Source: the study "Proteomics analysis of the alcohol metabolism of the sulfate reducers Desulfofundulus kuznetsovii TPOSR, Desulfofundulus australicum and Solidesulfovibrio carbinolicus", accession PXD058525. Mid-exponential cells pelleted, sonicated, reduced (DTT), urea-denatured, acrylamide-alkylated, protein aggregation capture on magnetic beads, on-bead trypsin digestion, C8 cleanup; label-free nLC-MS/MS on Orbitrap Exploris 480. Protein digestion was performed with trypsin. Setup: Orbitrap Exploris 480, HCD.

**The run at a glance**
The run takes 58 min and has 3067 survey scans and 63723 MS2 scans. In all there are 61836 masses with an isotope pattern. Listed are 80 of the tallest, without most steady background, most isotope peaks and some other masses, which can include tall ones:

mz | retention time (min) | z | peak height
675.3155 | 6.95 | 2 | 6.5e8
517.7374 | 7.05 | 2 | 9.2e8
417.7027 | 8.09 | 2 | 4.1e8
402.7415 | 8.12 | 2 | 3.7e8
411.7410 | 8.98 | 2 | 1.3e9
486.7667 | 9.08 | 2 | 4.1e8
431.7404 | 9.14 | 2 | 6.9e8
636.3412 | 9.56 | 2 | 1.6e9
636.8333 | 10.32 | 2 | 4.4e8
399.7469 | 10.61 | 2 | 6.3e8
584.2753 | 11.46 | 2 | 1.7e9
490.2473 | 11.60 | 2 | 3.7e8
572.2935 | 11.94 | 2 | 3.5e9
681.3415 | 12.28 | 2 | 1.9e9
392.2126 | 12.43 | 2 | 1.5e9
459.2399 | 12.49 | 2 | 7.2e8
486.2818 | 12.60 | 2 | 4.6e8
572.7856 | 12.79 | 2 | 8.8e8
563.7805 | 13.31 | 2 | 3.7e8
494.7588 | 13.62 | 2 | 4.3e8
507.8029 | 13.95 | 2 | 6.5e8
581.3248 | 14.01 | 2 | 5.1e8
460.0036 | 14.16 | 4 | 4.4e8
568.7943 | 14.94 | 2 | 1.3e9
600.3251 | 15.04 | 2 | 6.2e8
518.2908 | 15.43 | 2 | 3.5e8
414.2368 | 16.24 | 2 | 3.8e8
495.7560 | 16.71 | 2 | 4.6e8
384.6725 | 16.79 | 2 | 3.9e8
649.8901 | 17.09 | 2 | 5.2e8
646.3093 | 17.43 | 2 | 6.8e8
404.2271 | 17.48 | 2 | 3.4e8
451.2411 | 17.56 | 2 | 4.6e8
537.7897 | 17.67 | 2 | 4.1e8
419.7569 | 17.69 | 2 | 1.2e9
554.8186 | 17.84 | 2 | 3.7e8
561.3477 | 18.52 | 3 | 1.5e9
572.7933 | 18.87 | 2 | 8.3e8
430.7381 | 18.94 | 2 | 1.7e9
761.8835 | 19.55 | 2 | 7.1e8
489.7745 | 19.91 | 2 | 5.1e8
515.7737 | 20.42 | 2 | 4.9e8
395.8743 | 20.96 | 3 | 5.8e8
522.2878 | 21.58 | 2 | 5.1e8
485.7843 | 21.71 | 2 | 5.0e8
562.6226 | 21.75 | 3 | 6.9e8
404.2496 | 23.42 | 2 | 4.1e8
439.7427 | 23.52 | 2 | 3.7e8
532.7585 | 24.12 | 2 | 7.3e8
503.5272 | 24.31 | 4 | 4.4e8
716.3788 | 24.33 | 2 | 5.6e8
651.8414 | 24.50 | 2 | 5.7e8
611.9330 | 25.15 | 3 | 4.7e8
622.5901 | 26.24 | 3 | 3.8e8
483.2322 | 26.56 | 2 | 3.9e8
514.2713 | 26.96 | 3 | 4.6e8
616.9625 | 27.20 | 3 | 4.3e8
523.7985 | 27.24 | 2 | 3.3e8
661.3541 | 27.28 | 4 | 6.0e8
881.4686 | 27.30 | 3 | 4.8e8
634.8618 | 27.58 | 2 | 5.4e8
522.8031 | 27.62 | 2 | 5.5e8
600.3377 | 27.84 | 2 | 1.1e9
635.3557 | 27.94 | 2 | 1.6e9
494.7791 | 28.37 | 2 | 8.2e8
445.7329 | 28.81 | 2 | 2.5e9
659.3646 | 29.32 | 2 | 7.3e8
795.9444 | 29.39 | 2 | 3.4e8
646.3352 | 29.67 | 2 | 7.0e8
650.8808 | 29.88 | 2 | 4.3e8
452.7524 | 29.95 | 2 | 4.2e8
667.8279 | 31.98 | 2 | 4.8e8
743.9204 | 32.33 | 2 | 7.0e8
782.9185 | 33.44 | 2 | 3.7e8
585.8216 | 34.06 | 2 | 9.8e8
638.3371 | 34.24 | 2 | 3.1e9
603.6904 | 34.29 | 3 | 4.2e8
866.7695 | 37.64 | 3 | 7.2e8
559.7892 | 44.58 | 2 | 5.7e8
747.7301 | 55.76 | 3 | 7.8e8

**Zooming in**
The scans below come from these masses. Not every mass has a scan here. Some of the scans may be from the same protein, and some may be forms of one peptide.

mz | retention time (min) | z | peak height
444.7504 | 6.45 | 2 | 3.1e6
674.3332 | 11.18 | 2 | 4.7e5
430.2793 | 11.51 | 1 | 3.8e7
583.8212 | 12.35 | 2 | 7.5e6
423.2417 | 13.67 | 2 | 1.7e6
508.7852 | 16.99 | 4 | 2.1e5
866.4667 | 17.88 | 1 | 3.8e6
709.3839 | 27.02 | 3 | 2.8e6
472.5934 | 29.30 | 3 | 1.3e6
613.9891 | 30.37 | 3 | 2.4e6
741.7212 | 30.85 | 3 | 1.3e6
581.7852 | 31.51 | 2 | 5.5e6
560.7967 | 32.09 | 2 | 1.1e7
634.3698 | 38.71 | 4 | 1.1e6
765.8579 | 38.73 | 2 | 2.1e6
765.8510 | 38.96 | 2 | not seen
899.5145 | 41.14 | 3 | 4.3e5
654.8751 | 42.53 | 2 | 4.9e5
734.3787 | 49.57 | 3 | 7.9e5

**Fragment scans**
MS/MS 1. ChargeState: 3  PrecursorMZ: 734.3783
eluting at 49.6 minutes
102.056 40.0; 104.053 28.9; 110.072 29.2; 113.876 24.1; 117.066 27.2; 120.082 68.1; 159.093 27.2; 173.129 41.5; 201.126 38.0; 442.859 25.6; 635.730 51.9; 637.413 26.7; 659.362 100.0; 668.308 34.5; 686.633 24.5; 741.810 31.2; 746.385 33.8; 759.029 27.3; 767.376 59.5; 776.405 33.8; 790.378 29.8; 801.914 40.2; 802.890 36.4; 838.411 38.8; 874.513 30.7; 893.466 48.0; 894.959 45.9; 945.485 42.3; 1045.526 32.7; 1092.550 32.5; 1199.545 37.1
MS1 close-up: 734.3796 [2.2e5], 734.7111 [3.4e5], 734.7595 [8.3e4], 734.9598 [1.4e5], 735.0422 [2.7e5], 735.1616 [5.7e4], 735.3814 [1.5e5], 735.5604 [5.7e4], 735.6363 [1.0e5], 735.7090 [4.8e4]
Peak assignments:
659.362 y6
746.385 y7
893.466 y8
945.485 y18(2+)
1045.526 y20(2+)
767.376 b7
102.056 imm. E
120.082 imm. F
Possible peptides:
1. [-17.0265]-QAELADRQGALTAFSARAADR (confidence 0.90)
From: Rad50/SbcC-type AAA domain-containing protein (C3Y92_04000, A0A4P6HIR9, Solidesulfovibrio carbinolicus)

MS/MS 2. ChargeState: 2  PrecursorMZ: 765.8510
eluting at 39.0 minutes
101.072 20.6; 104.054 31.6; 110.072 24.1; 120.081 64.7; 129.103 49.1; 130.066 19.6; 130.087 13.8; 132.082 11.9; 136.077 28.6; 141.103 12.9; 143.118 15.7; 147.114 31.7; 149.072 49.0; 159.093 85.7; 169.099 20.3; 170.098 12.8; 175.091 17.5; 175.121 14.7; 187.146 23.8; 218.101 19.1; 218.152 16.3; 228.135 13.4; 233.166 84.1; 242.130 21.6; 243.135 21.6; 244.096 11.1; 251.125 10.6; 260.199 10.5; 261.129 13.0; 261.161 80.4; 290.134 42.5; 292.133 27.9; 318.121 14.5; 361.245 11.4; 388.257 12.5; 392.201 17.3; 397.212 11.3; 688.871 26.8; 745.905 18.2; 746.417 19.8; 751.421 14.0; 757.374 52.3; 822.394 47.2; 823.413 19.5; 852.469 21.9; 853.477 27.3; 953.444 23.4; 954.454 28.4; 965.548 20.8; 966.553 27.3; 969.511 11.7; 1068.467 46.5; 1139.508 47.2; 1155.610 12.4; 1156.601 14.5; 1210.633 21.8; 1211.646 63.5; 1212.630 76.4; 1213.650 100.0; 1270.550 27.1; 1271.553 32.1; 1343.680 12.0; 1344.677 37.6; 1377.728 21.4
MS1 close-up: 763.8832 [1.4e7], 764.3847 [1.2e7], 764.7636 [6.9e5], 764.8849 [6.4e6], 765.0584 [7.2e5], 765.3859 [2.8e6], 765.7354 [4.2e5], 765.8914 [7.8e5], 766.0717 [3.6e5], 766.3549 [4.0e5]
Peak assignments:
147.114 y1
218.152 y2
388.257 y4
822.394 y8
953.444 y9
1068.467 y10
1139.508 y11
1270.550 y12
261.161 b2
392.201 b3
129.103 y1-18
130.087 y1-17
233.166 a2
104.054 imm. M
120.081 imm. F
1271.553 y12 iso1
Possible peptides:
1. LFMADMGDFDAVAK (confidence 0.90)
From: RidA family protein (C3Y92_18620, A0A4P6HPC9, Solidesulfovibrio carbinolicus)

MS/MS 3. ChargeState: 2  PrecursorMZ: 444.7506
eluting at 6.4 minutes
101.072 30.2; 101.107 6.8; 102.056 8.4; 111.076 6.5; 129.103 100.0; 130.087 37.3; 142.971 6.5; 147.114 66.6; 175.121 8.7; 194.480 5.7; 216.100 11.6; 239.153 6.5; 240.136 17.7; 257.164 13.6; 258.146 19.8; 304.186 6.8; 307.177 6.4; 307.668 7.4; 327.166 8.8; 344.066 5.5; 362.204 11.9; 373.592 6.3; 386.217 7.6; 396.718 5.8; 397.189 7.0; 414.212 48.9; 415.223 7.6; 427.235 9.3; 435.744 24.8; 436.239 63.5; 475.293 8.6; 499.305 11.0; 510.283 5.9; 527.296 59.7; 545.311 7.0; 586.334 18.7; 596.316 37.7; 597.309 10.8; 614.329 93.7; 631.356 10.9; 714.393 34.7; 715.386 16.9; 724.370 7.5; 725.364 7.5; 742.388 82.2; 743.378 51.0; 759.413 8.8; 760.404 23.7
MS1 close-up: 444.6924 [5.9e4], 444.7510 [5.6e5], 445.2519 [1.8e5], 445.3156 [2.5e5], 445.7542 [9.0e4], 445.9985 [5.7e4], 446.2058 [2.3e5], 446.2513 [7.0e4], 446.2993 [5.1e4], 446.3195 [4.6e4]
Peak assignments:
147.114 y1
362.204 y3
475.293 y4
414.212 b3
527.296 b4
614.329 b5
307.668 b5(2+)
742.388 b6
129.103 y1-18
130.087 y1-17
257.164 y2-18
258.146 y2-17
397.189 b3-17
596.316 b5-18
725.364 b6-17
386.217 a3
499.305 a4
586.334 a5
714.393 a6
435.744 precursor-18(2+)
436.239 precursor-17(2+)
216.100 internal SQ
101.072 imm. Q
101.107 imm. K
102.056 imm. E
Possible peptides:
1. RQELSQK (confidence 0.60)
From: Uncharacterized protein (C3Y92_02580, A0A4V0YQG1, Solidesulfovibrio carbinolicus), if the peptide is right

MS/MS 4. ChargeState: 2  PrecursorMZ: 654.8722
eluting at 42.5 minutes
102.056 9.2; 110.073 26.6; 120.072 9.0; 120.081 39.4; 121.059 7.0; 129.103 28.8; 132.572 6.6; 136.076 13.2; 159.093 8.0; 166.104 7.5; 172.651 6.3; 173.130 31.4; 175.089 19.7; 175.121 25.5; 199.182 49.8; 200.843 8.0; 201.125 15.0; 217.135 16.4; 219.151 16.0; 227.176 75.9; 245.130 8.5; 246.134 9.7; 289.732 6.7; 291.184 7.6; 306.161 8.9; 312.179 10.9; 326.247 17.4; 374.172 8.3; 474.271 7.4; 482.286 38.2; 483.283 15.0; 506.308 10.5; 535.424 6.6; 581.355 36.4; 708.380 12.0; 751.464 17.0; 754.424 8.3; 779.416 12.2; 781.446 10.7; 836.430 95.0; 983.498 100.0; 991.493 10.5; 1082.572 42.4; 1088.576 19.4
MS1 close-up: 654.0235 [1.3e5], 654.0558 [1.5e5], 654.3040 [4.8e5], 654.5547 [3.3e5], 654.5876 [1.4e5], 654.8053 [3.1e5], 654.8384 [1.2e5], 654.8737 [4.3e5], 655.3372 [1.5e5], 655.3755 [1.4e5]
Peak assignments:
175.121 y1
506.308 y4
708.380 y6
779.416 y7
836.430 y8
983.498 y9
1082.572 y10
227.176 b2
326.247 b3
199.182 a2
120.081 imm. F
Possible peptides:
1. LLVFGASDIFAR (confidence 0.99)
From: Oxidoreductase (C3Y92_16660, A0A4P6HPT0, Solidesulfovibrio carbinolicus)

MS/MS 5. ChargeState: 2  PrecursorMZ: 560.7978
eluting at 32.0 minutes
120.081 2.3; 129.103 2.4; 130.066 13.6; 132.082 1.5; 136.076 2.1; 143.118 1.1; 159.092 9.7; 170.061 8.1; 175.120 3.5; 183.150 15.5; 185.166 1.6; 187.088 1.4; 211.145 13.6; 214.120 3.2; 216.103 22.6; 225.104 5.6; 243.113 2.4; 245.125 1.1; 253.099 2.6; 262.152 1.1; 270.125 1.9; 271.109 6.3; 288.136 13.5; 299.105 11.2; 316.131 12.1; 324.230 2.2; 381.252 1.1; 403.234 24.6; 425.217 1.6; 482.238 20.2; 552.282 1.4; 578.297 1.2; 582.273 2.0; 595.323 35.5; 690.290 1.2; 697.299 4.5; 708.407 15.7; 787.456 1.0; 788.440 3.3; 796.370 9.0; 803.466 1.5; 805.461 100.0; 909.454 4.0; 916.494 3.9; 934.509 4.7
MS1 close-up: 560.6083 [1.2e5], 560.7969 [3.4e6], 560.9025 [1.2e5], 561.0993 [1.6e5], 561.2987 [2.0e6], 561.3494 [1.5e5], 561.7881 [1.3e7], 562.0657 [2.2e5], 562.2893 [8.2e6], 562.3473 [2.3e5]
Peak assignments:
175.120 y1
262.152 y2
425.217 y3
482.238 y4
595.323 y5
708.407 y6
805.461 y7
403.234 y7(2+)
934.509 y8
316.131 b2
245.125 y2-17
578.297 y5-17
787.456 y7-18
788.440 y7-17
916.494 y8-18
288.136 a2
552.282 precursor-17(2+)
183.150 internal PL-28
211.145 internal PL
324.230 internal PLL
381.252 internal PLLG
136.076 imm. Y
159.092 imm. W
Possible peptides:
1. WEPLLGYSR (confidence 0.99)
From: RidA family protein (C3Y92_18620, A0A4P6HPC9, Solidesulfovibrio carbinolicus)
Probably co-isolated: GGVIVDEFMR, 2+, precursor 561.79. Ions: b3 214.120, y4 582.273, y5 697.299, y6 796.370, y7 909.454

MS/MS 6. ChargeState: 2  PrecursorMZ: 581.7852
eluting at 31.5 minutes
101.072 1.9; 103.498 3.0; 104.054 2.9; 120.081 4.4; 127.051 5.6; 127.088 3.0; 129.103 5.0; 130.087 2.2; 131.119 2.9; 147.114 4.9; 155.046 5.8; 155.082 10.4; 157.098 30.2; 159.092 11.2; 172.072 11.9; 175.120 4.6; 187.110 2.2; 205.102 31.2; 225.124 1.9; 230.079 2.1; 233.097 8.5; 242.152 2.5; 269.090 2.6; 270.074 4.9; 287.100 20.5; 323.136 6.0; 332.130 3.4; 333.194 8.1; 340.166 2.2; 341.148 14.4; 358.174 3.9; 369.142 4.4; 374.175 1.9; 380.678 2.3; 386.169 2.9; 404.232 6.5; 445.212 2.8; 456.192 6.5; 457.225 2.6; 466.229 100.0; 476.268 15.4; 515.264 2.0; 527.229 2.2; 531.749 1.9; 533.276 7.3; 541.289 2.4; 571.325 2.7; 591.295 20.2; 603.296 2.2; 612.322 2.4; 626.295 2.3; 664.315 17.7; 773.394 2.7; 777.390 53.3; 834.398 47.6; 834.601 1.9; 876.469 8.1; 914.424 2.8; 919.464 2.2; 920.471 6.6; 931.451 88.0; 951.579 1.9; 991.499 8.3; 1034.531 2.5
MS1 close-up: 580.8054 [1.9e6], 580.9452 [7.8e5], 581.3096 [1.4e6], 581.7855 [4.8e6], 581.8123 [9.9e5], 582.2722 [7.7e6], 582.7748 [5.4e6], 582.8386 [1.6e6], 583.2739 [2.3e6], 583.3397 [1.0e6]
Peak assignments:
147.114 y1
333.194 y2
404.232 y3
533.276 y4
664.315 y5
876.469 y7
991.499 y8
172.072 b2
287.100 b3
386.169 b4
129.103 y1-18
130.087 y1-17
515.264 y4-18
155.046 b2-17
269.090 b3-18
270.074 b3-17
369.142 b4-17
358.174 a4
332.130 internal MEA
374.175 internal LME
445.212 internal LMEA
104.054 imm. M
159.092 imm. W
Possible peptides:
1. GNDVLMEAWK (confidence 0.99)
From: Uncharacterized protein (C3Y92_02580, A0A4V0YQG1, Solidesulfovibrio carbinolicus)

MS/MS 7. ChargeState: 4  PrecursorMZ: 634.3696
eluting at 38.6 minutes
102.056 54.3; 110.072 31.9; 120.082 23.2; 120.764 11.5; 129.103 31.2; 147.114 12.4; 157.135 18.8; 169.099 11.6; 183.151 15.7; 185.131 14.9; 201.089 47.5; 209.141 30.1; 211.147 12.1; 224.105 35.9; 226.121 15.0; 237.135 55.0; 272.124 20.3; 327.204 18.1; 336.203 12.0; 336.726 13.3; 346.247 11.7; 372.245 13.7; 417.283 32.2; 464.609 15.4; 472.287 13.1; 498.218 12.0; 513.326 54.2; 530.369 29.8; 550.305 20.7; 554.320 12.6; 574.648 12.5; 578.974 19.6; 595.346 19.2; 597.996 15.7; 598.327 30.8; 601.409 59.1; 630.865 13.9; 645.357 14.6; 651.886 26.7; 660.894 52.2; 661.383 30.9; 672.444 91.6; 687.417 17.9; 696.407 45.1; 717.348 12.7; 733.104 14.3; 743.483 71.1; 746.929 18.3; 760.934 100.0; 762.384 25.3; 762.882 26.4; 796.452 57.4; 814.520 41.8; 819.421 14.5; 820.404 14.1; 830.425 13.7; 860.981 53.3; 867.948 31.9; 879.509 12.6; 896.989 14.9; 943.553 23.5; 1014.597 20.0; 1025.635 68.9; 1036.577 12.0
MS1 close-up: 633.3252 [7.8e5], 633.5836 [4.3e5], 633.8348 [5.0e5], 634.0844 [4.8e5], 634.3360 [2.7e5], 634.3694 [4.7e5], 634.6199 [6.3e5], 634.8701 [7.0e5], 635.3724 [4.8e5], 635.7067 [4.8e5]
Peak assignments:
147.114 y1
346.247 y3
417.283 y4
530.369 y5
601.409 y6
672.444 y7
336.726 y7(2+)
743.483 y8
372.245 y8(2+)
814.520 y9
943.553 y10
472.287 y10(2+)
1014.597 y11
237.135 b2
336.203 b3
550.305 b5
660.894 b12(2+)
696.407 b13(2+)
464.609 b13(3+)
760.934 b14(2+)
796.452 b15(2+)
860.981 b16(2+)
597.996 b17(3+)
645.357 b19(3+)
129.103 y1-18
595.346 b11-18(2+)
651.886 b12-18(2+)
687.417 b13-18(2+)
209.141 a2
157.135 internal LA-28
169.099 internal PA
185.131 internal LA
201.089 internal AE
272.124 internal AEA
327.204 internal AAAL
102.056 imm. E
110.072 imm. H
120.082 imm. F
598.327 b17(3+) iso1
Possible peptides:
1. HVVVDKPAFLTLAEAEAAAALAAKK (confidence 0.99)
From: Oxidoreductase (C3Y92_16660, A0A4P6HPT0, Solidesulfovibrio carbinolicus)

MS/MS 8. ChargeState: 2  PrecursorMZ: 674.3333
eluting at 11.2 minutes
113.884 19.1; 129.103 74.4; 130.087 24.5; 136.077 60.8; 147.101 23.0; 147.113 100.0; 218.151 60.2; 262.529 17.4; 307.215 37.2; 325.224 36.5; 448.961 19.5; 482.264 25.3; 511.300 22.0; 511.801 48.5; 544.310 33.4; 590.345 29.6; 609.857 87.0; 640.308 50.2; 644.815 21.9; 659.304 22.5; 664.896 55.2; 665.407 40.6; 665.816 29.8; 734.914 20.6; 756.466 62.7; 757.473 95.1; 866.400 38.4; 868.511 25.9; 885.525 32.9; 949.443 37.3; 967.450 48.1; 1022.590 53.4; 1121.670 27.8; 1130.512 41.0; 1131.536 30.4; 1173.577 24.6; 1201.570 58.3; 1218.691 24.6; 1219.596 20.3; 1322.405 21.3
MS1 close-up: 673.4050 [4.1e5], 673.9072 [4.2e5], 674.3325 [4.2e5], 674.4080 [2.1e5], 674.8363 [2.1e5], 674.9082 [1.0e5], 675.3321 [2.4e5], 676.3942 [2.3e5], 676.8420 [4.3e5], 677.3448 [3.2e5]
Peak assignments:
147.113 y1
218.151 y2
482.264 y4
640.308 b6
866.400 b8
967.450 b9
1130.512 b10
1201.570 b11
129.103 y1-18
130.087 y1-17
949.443 b9-18
665.816 precursor-17(2+)
136.077 imm. Y
Possible peptides:
1. RPGAEEPETYAK (confidence 0.90)
From: Rad50/SbcC-type AAA domain-containing protein (C3Y92_04000, A0A4P6HIR9, Solidesulfovibrio carbinolicus)

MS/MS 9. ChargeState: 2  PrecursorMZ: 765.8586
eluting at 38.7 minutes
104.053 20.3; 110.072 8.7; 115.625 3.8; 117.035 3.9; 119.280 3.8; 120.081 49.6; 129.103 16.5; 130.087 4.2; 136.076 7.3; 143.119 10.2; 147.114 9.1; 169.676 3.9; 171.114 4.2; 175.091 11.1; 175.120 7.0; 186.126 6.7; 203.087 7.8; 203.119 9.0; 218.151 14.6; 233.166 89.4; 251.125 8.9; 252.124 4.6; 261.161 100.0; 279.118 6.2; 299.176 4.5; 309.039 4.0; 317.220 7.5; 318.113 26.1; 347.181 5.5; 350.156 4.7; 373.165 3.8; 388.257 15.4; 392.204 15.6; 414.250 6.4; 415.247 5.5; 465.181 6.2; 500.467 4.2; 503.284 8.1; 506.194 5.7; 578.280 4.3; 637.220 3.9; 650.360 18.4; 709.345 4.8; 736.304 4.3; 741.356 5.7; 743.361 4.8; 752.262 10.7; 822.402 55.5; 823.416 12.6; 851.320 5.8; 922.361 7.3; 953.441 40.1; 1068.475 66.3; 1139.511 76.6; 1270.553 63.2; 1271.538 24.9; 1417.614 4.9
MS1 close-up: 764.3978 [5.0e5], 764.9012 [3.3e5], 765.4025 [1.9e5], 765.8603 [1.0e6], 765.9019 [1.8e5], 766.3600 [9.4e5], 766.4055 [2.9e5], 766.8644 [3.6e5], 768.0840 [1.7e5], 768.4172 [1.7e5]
The same precursor as scan 2 and at about the same time. Shared peaks include scan 2's y1, y2, y4, y8, y9, y10, y11 and y12.
Peak assignments:
147.114 y1
218.151 y2
317.220 y3
388.257 y4
503.284 y5
650.360 y6
822.402 y8
953.441 y9
1068.475 y10
1139.511 y11
1270.553 y12
1417.614 y13
261.161 b2
392.204 b3
129.103 y1-18
130.087 y1-17
233.166 a2
143.119 internal AV-28
171.114 internal AV
175.091 internal MA-28
203.087 internal MA
251.125 internal FM-28
279.118 internal FM
318.113 internal MAD
350.156 internal FMA
465.181 internal FMAD
104.053 imm. M
120.081 imm. F
Possible peptides:
1. LFMADMGDFDAVAK (confidence 0.99)
From: RidA family protein (C3Y92_18620, A0A4P6HPC9, Solidesulfovibrio carbinolicus)

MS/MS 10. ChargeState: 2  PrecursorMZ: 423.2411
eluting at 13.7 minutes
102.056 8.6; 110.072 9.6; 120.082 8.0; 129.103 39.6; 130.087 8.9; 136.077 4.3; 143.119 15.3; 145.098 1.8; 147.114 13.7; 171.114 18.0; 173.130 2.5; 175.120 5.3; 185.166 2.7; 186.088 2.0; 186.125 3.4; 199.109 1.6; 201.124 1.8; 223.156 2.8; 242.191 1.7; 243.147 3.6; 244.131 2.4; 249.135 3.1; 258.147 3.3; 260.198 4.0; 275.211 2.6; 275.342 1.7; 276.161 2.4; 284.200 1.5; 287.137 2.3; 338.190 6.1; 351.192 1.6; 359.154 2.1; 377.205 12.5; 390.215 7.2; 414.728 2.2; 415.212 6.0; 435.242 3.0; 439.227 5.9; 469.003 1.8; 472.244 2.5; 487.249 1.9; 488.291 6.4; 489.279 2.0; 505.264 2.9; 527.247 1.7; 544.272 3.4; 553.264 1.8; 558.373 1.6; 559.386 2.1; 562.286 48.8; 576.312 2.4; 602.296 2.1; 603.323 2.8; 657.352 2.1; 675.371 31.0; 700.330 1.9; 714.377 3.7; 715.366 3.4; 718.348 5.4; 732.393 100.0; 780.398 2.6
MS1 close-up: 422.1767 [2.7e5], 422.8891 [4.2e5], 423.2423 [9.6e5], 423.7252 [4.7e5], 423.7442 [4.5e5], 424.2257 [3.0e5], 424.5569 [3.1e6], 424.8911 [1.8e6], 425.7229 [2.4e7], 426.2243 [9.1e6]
Peak assignments:
147.114 y1
377.205 y3
505.264 y4
562.286 y5
675.371 y6
338.190 y6(2+)
732.393 y7
171.114 b2
284.200 b3
129.103 y1-18
130.087 y1-17
258.147 y2-18
487.249 y4-18
244.131 y4-18(2+)
544.272 y5-18
714.377 y7-18
715.366 y7-17
143.119 a2
414.728 precursor-17(2+)
186.088 internal GQ
287.137 internal GQT
102.056 imm. E
Possible peptides:
1. LGLGQTEK (confidence 0.99)
From: Chemotaxis protein CheW (C3Y92_15870, A0A4P6HN09, Solidesulfovibrio carbinolicus)

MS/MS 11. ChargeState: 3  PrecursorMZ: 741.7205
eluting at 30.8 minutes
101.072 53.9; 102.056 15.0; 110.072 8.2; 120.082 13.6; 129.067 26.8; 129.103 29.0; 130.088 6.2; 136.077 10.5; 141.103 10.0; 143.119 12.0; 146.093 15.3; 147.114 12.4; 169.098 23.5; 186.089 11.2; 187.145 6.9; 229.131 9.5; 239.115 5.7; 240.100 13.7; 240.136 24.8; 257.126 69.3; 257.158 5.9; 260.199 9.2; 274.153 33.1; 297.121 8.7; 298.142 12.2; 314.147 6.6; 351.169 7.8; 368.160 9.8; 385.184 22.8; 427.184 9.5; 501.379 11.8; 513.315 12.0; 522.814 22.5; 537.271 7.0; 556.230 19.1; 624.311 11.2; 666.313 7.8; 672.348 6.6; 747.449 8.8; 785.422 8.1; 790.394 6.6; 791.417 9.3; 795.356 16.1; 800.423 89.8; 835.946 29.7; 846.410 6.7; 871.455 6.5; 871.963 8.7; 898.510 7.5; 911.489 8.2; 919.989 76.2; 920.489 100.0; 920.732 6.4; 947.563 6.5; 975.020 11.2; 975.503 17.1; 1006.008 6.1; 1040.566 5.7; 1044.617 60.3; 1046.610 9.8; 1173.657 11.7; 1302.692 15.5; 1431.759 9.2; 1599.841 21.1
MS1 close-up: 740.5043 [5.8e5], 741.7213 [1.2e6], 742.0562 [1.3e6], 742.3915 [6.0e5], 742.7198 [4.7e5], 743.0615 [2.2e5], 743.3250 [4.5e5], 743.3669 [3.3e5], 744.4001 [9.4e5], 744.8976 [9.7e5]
Peak assignments:
147.114 y1
260.199 y2
187.145 y3(2+)
501.379 y4
747.449 y6
947.563 y8
1044.617 y9
522.814 y9(2+)
1173.657 y10
1431.759 y12
1599.841 y14
800.423 y14(2+)
835.946 y15(2+)
871.455 y16(2+)
919.989 y17(2+)
129.067 b2
257.126 b3
385.184 b4
624.311 b7
129.103 y1-18
130.088 y1-17
791.417 y14-18(2+)
975.020 y18-18(2+)
975.503 y18-17(2+)
239.115 b3-18
240.100 b3-17
368.160 b4-17
101.072 a2
229.131 a3
141.103 internal PA-28
169.098 internal PA
186.089 internal GQ
240.136 internal PAA
298.142 internal PAE
314.147 internal GQQ
427.184 internal PAEE
537.271 internal PAAPAE
556.230 internal PAEEE
102.056 imm. E
871.963 y16(2+) iso1
920.489 y17(2+) iso1
Possible peptides:
1. AGQQPAAPAEEEPSLMDKILK (confidence 0.99)
From: Uncharacterized protein (C3Y92_02580, A0A4V0YQG1, Solidesulfovibrio carbinolicus)

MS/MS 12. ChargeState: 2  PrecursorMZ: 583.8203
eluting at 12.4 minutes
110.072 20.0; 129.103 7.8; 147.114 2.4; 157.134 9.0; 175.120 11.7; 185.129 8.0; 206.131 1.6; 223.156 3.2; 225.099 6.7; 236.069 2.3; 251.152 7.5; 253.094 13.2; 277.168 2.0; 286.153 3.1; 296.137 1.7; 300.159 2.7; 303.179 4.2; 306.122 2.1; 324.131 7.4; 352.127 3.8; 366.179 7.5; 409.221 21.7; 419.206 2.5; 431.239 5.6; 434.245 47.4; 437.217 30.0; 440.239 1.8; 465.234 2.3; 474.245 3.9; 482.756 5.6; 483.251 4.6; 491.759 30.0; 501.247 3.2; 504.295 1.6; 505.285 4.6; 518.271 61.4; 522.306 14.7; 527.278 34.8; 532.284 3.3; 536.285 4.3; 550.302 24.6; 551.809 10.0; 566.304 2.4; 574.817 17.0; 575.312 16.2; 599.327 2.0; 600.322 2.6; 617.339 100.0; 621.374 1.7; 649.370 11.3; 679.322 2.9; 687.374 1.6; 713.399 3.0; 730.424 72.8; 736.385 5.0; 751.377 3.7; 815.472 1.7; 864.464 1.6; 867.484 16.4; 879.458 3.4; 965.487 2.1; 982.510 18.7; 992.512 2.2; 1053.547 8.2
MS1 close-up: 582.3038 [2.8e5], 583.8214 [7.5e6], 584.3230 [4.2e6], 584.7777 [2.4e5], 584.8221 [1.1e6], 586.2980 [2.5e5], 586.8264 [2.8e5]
Peak assignments:
175.120 y1
303.179 y2
431.239 y3
518.271 y4
617.339 y5
730.424 y6
867.484 y7
434.245 y7(2+)
982.510 y8
491.759 y8(2+)
1053.547 y9
527.278 y9(2+)
185.129 b2
300.159 b3
437.217 b4
550.302 b5
649.370 b6
864.464 b8
992.512 b9
286.153 y2-17
501.247 y4-17
599.327 y5-18
713.399 y6-17
965.487 y8-17
482.756 y8-18(2+)
483.251 y8-17(2+)
419.206 b4-18
157.134 a2
409.221 a4
522.306 a5
621.374 a6
574.817 precursor-18(2+)
575.312 precursor-17(2+)
223.156 internal HL-28
225.099 internal DH-28
251.152 internal HL
253.094 internal DH
324.131 internal ADH
366.179 internal DHL
110.072 imm. H
Possible peptides:
1. IADHLVSQQR (confidence 0.99)
From: Uncharacterized protein (C3Y92_02580, A0A4V0YQG1, Solidesulfovibrio carbinolicus)

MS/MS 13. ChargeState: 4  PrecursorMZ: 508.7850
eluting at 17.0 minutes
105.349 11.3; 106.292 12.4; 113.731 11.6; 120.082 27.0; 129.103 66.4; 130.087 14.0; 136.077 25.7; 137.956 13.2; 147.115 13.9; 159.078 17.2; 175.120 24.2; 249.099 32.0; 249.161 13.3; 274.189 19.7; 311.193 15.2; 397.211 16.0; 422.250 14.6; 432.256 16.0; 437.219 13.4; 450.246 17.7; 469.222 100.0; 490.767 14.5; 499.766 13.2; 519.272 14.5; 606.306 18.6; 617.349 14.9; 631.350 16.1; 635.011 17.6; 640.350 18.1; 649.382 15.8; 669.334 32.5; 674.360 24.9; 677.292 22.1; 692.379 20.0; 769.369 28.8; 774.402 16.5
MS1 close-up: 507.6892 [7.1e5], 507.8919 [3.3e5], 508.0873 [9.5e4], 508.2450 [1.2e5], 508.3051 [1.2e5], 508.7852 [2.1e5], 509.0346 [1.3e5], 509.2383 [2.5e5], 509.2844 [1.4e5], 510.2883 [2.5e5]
Peak assignments:
175.120 y1
274.189 y2
432.256 y4
674.360 y6
692.379 y12(2+)
640.350 y17(3+)
437.219 b4
631.350 b11(2+)
Possible peptides:
1. IADHLVSQQRLPQNGTVR (confidence 0.90)
From: Uncharacterized protein (C3Y92_02580, A0A4V0YQG1, Solidesulfovibrio carbinolicus)

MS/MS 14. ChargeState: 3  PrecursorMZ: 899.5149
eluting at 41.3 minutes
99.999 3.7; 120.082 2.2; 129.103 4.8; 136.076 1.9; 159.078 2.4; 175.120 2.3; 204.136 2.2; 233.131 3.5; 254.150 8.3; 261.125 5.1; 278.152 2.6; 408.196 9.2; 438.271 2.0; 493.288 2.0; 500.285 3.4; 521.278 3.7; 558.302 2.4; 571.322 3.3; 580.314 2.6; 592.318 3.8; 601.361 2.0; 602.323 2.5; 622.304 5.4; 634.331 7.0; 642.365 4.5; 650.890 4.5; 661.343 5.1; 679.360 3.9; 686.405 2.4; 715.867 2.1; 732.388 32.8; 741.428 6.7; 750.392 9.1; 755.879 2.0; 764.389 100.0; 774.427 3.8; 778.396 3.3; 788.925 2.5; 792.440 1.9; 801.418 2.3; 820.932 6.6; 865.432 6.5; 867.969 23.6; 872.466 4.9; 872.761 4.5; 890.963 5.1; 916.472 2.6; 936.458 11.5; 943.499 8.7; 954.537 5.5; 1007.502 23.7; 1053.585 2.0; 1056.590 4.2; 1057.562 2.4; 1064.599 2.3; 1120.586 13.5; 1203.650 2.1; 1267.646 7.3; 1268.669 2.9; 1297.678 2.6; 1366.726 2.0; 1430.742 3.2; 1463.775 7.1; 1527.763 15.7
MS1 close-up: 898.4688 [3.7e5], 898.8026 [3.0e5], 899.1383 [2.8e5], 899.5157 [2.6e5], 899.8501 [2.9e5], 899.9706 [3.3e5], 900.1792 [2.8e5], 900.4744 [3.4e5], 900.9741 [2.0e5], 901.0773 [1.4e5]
Peak assignments:
204.136 y2
500.285 y6
571.322 y7
642.365 y8
741.428 y9
954.537 y11
1297.678 y14
650.890 b14(2+)
129.103 y1-18
872.466 b10-18
Possible peptides:
1. VKPDPAAPGGLLLAVDEVNVVAAGPAAGK (confidence 0.90)
From: Uncharacterized protein (C3Y92_02580, A0A4V0YQG1, Solidesulfovibrio carbinolicus)

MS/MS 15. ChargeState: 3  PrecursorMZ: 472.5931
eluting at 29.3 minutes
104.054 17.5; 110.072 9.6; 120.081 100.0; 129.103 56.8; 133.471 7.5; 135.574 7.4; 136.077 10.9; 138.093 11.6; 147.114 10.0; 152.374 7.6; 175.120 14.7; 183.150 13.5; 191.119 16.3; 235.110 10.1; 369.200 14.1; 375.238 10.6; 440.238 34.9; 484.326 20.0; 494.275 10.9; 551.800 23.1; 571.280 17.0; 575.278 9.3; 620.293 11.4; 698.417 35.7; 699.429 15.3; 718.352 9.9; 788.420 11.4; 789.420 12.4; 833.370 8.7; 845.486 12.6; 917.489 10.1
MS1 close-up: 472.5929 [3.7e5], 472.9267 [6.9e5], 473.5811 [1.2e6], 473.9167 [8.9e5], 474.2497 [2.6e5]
Peak assignments:
175.120 y1
369.200 y3
440.238 y4
571.280 y5
718.352 y6
833.370 y7
484.326 b4
698.417 b6
845.486 b7
104.054 imm. M
110.072 imm. H
120.081 imm. F
Possible peptides:
1. RLTLVDFMAHGR (confidence 0.99)
From: Rad50/SbcC-type AAA domain-containing protein (C3Y92_04000, A0A4P6HIR9, Solidesulfovibrio carbinolicus)

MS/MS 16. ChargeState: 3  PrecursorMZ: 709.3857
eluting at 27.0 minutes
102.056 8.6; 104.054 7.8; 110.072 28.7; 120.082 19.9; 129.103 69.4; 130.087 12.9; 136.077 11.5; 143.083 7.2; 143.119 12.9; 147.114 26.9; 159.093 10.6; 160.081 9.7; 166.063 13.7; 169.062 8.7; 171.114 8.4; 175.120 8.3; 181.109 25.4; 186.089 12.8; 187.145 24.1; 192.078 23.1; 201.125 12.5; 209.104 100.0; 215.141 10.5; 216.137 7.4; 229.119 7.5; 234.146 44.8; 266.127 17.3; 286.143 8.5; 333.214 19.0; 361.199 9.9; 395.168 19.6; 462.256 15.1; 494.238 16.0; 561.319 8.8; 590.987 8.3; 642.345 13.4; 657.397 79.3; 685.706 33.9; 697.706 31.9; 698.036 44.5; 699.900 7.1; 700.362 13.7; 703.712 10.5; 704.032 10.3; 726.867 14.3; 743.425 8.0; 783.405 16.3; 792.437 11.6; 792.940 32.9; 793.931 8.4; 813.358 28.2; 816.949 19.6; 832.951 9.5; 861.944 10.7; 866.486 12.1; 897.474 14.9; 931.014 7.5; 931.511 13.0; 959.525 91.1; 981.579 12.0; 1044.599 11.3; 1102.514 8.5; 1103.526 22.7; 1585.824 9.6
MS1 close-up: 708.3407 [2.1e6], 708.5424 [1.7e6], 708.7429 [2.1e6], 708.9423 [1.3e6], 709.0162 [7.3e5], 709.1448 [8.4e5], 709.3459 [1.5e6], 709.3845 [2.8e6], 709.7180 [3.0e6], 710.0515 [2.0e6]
Peak assignments:
147.114 y1
234.146 y2
333.214 y3
462.256 y4
561.319 y5
1044.599 y10
657.397 y12(2+)
743.425 y14(2+)
816.949 y15(2+)
866.486 y16(2+)
931.014 y17(2+)
959.525 y18(2+)
685.706 y19(3+)
209.104 b2
266.127 b3
395.168 b4
494.238 b5
813.358 b8
726.867 b14(2+)
783.405 b15(2+)
832.951 b16(2+)
897.474 b17(2+)
129.103 y1-18
130.087 y1-17
216.137 y2-18
181.109 a2
703.712 precursor-17(3+)
187.145 internal TI-28
201.125 internal EV-28
215.141 internal TI
229.119 internal EV
286.143 internal GEV
102.056 imm. E
110.072 imm. H
120.082 imm. F
931.511 y17(2+) iso1
Possible peptides:
1. AHGEVFGDIRPATTIVEVSK (confidence 0.99)
From: RidA family protein (C3Y92_18620, A0A4P6HPC9, Solidesulfovibrio carbinolicus)

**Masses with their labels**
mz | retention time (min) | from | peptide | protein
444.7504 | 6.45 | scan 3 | RQELSQK (uncertain) | Uncharacterized protein (A0A4V0YQG1), if the peptide is right
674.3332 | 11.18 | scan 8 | RPGAEEPETYAK | Rad50/SbcC-type AAA domain-containing protein (A0A4P6HIR9)
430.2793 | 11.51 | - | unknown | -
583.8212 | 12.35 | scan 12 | IADHLVSQQR | Uncharacterized protein (A0A4V0YQG1)
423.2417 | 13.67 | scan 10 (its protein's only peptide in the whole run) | LGLGQTEK | Chemotaxis protein CheW (A0A4P6HN09) (rests on one peptide)
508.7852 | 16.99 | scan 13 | IADHLVSQQRLPQNGTVR | Uncharacterized protein (A0A4V0YQG1)
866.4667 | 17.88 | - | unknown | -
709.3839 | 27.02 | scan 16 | AHGEVFGDIRPATTIVEVSK | RidA family protein (A0A4P6HPC9)
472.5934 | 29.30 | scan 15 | RLTLVDFMAHGR | Rad50/SbcC-type AAA domain-containing protein (A0A4P6HIR9)
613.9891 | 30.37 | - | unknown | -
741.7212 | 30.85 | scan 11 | AGQQPAAPAEEEPSLMDKILK | Uncharacterized protein (A0A4V0YQG1)
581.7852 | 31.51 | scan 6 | GNDVLMEAWK | Uncharacterized protein (A0A4V0YQG1)
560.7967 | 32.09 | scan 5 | WEPLLGYSR | RidA family protein (A0A4P6HPC9)
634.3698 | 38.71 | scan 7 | HVVVDKPAFLTLAEAEAAAALAAKK | Oxidoreductase (A0A4P6HPT0)
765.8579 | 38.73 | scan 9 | LFMADMGDFDAVAK | RidA family protein (A0A4P6HPC9)
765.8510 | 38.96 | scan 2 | LFMADMGDFDAVAK | RidA family protein (A0A4P6HPC9)
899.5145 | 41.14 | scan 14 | VKPDPAAPGGLLLAVDEVNVVAAGPAAGK | Uncharacterized protein (A0A4V0YQG1)
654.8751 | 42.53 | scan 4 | LLVFGASDIFAR | Oxidoreductase (A0A4P6HPT0)
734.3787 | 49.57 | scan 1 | [-17.0265]-QAELADRQGALTAFSARAADR | Rad50/SbcC-type AAA domain-containing protein (A0A4P6HIR9)

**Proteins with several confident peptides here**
- Scans 1, 8 and 15: 3 peptides of Rad50/SbcC-type AAA domain-containing protein (C3Y92_04000, A0A4P6HIR9, Solidesulfovibrio carbinolicus). These scans cover residues 4-15, 89-100 and 443-463 of its 499 residues.
- Scans 2, 5, 9 and 16: 3 peptides of RidA family protein (C3Y92_18620, A0A4P6HPC9, Solidesulfovibrio carbinolicus). These scans cover residues 13-21 and 77-110 of its 126 residues.
- Scans 4 and 7: 2 peptides of Oxidoreductase (C3Y92_16660, A0A4P6HPT0, Solidesulfovibrio carbinolicus). These scans cover residues 3-14 and 86-110 of its 310 residues.
- Scans 6, 11, 12, 13 and 14: 5 peptides of Uncharacterized protein (C3Y92_02580, A0A4V0YQG1, Solidesulfovibrio carbinolicus). These scans cover residues 28-37, 47-64, 69-97 and 163-183 of its 187 residues. Scan 3 may belong here too.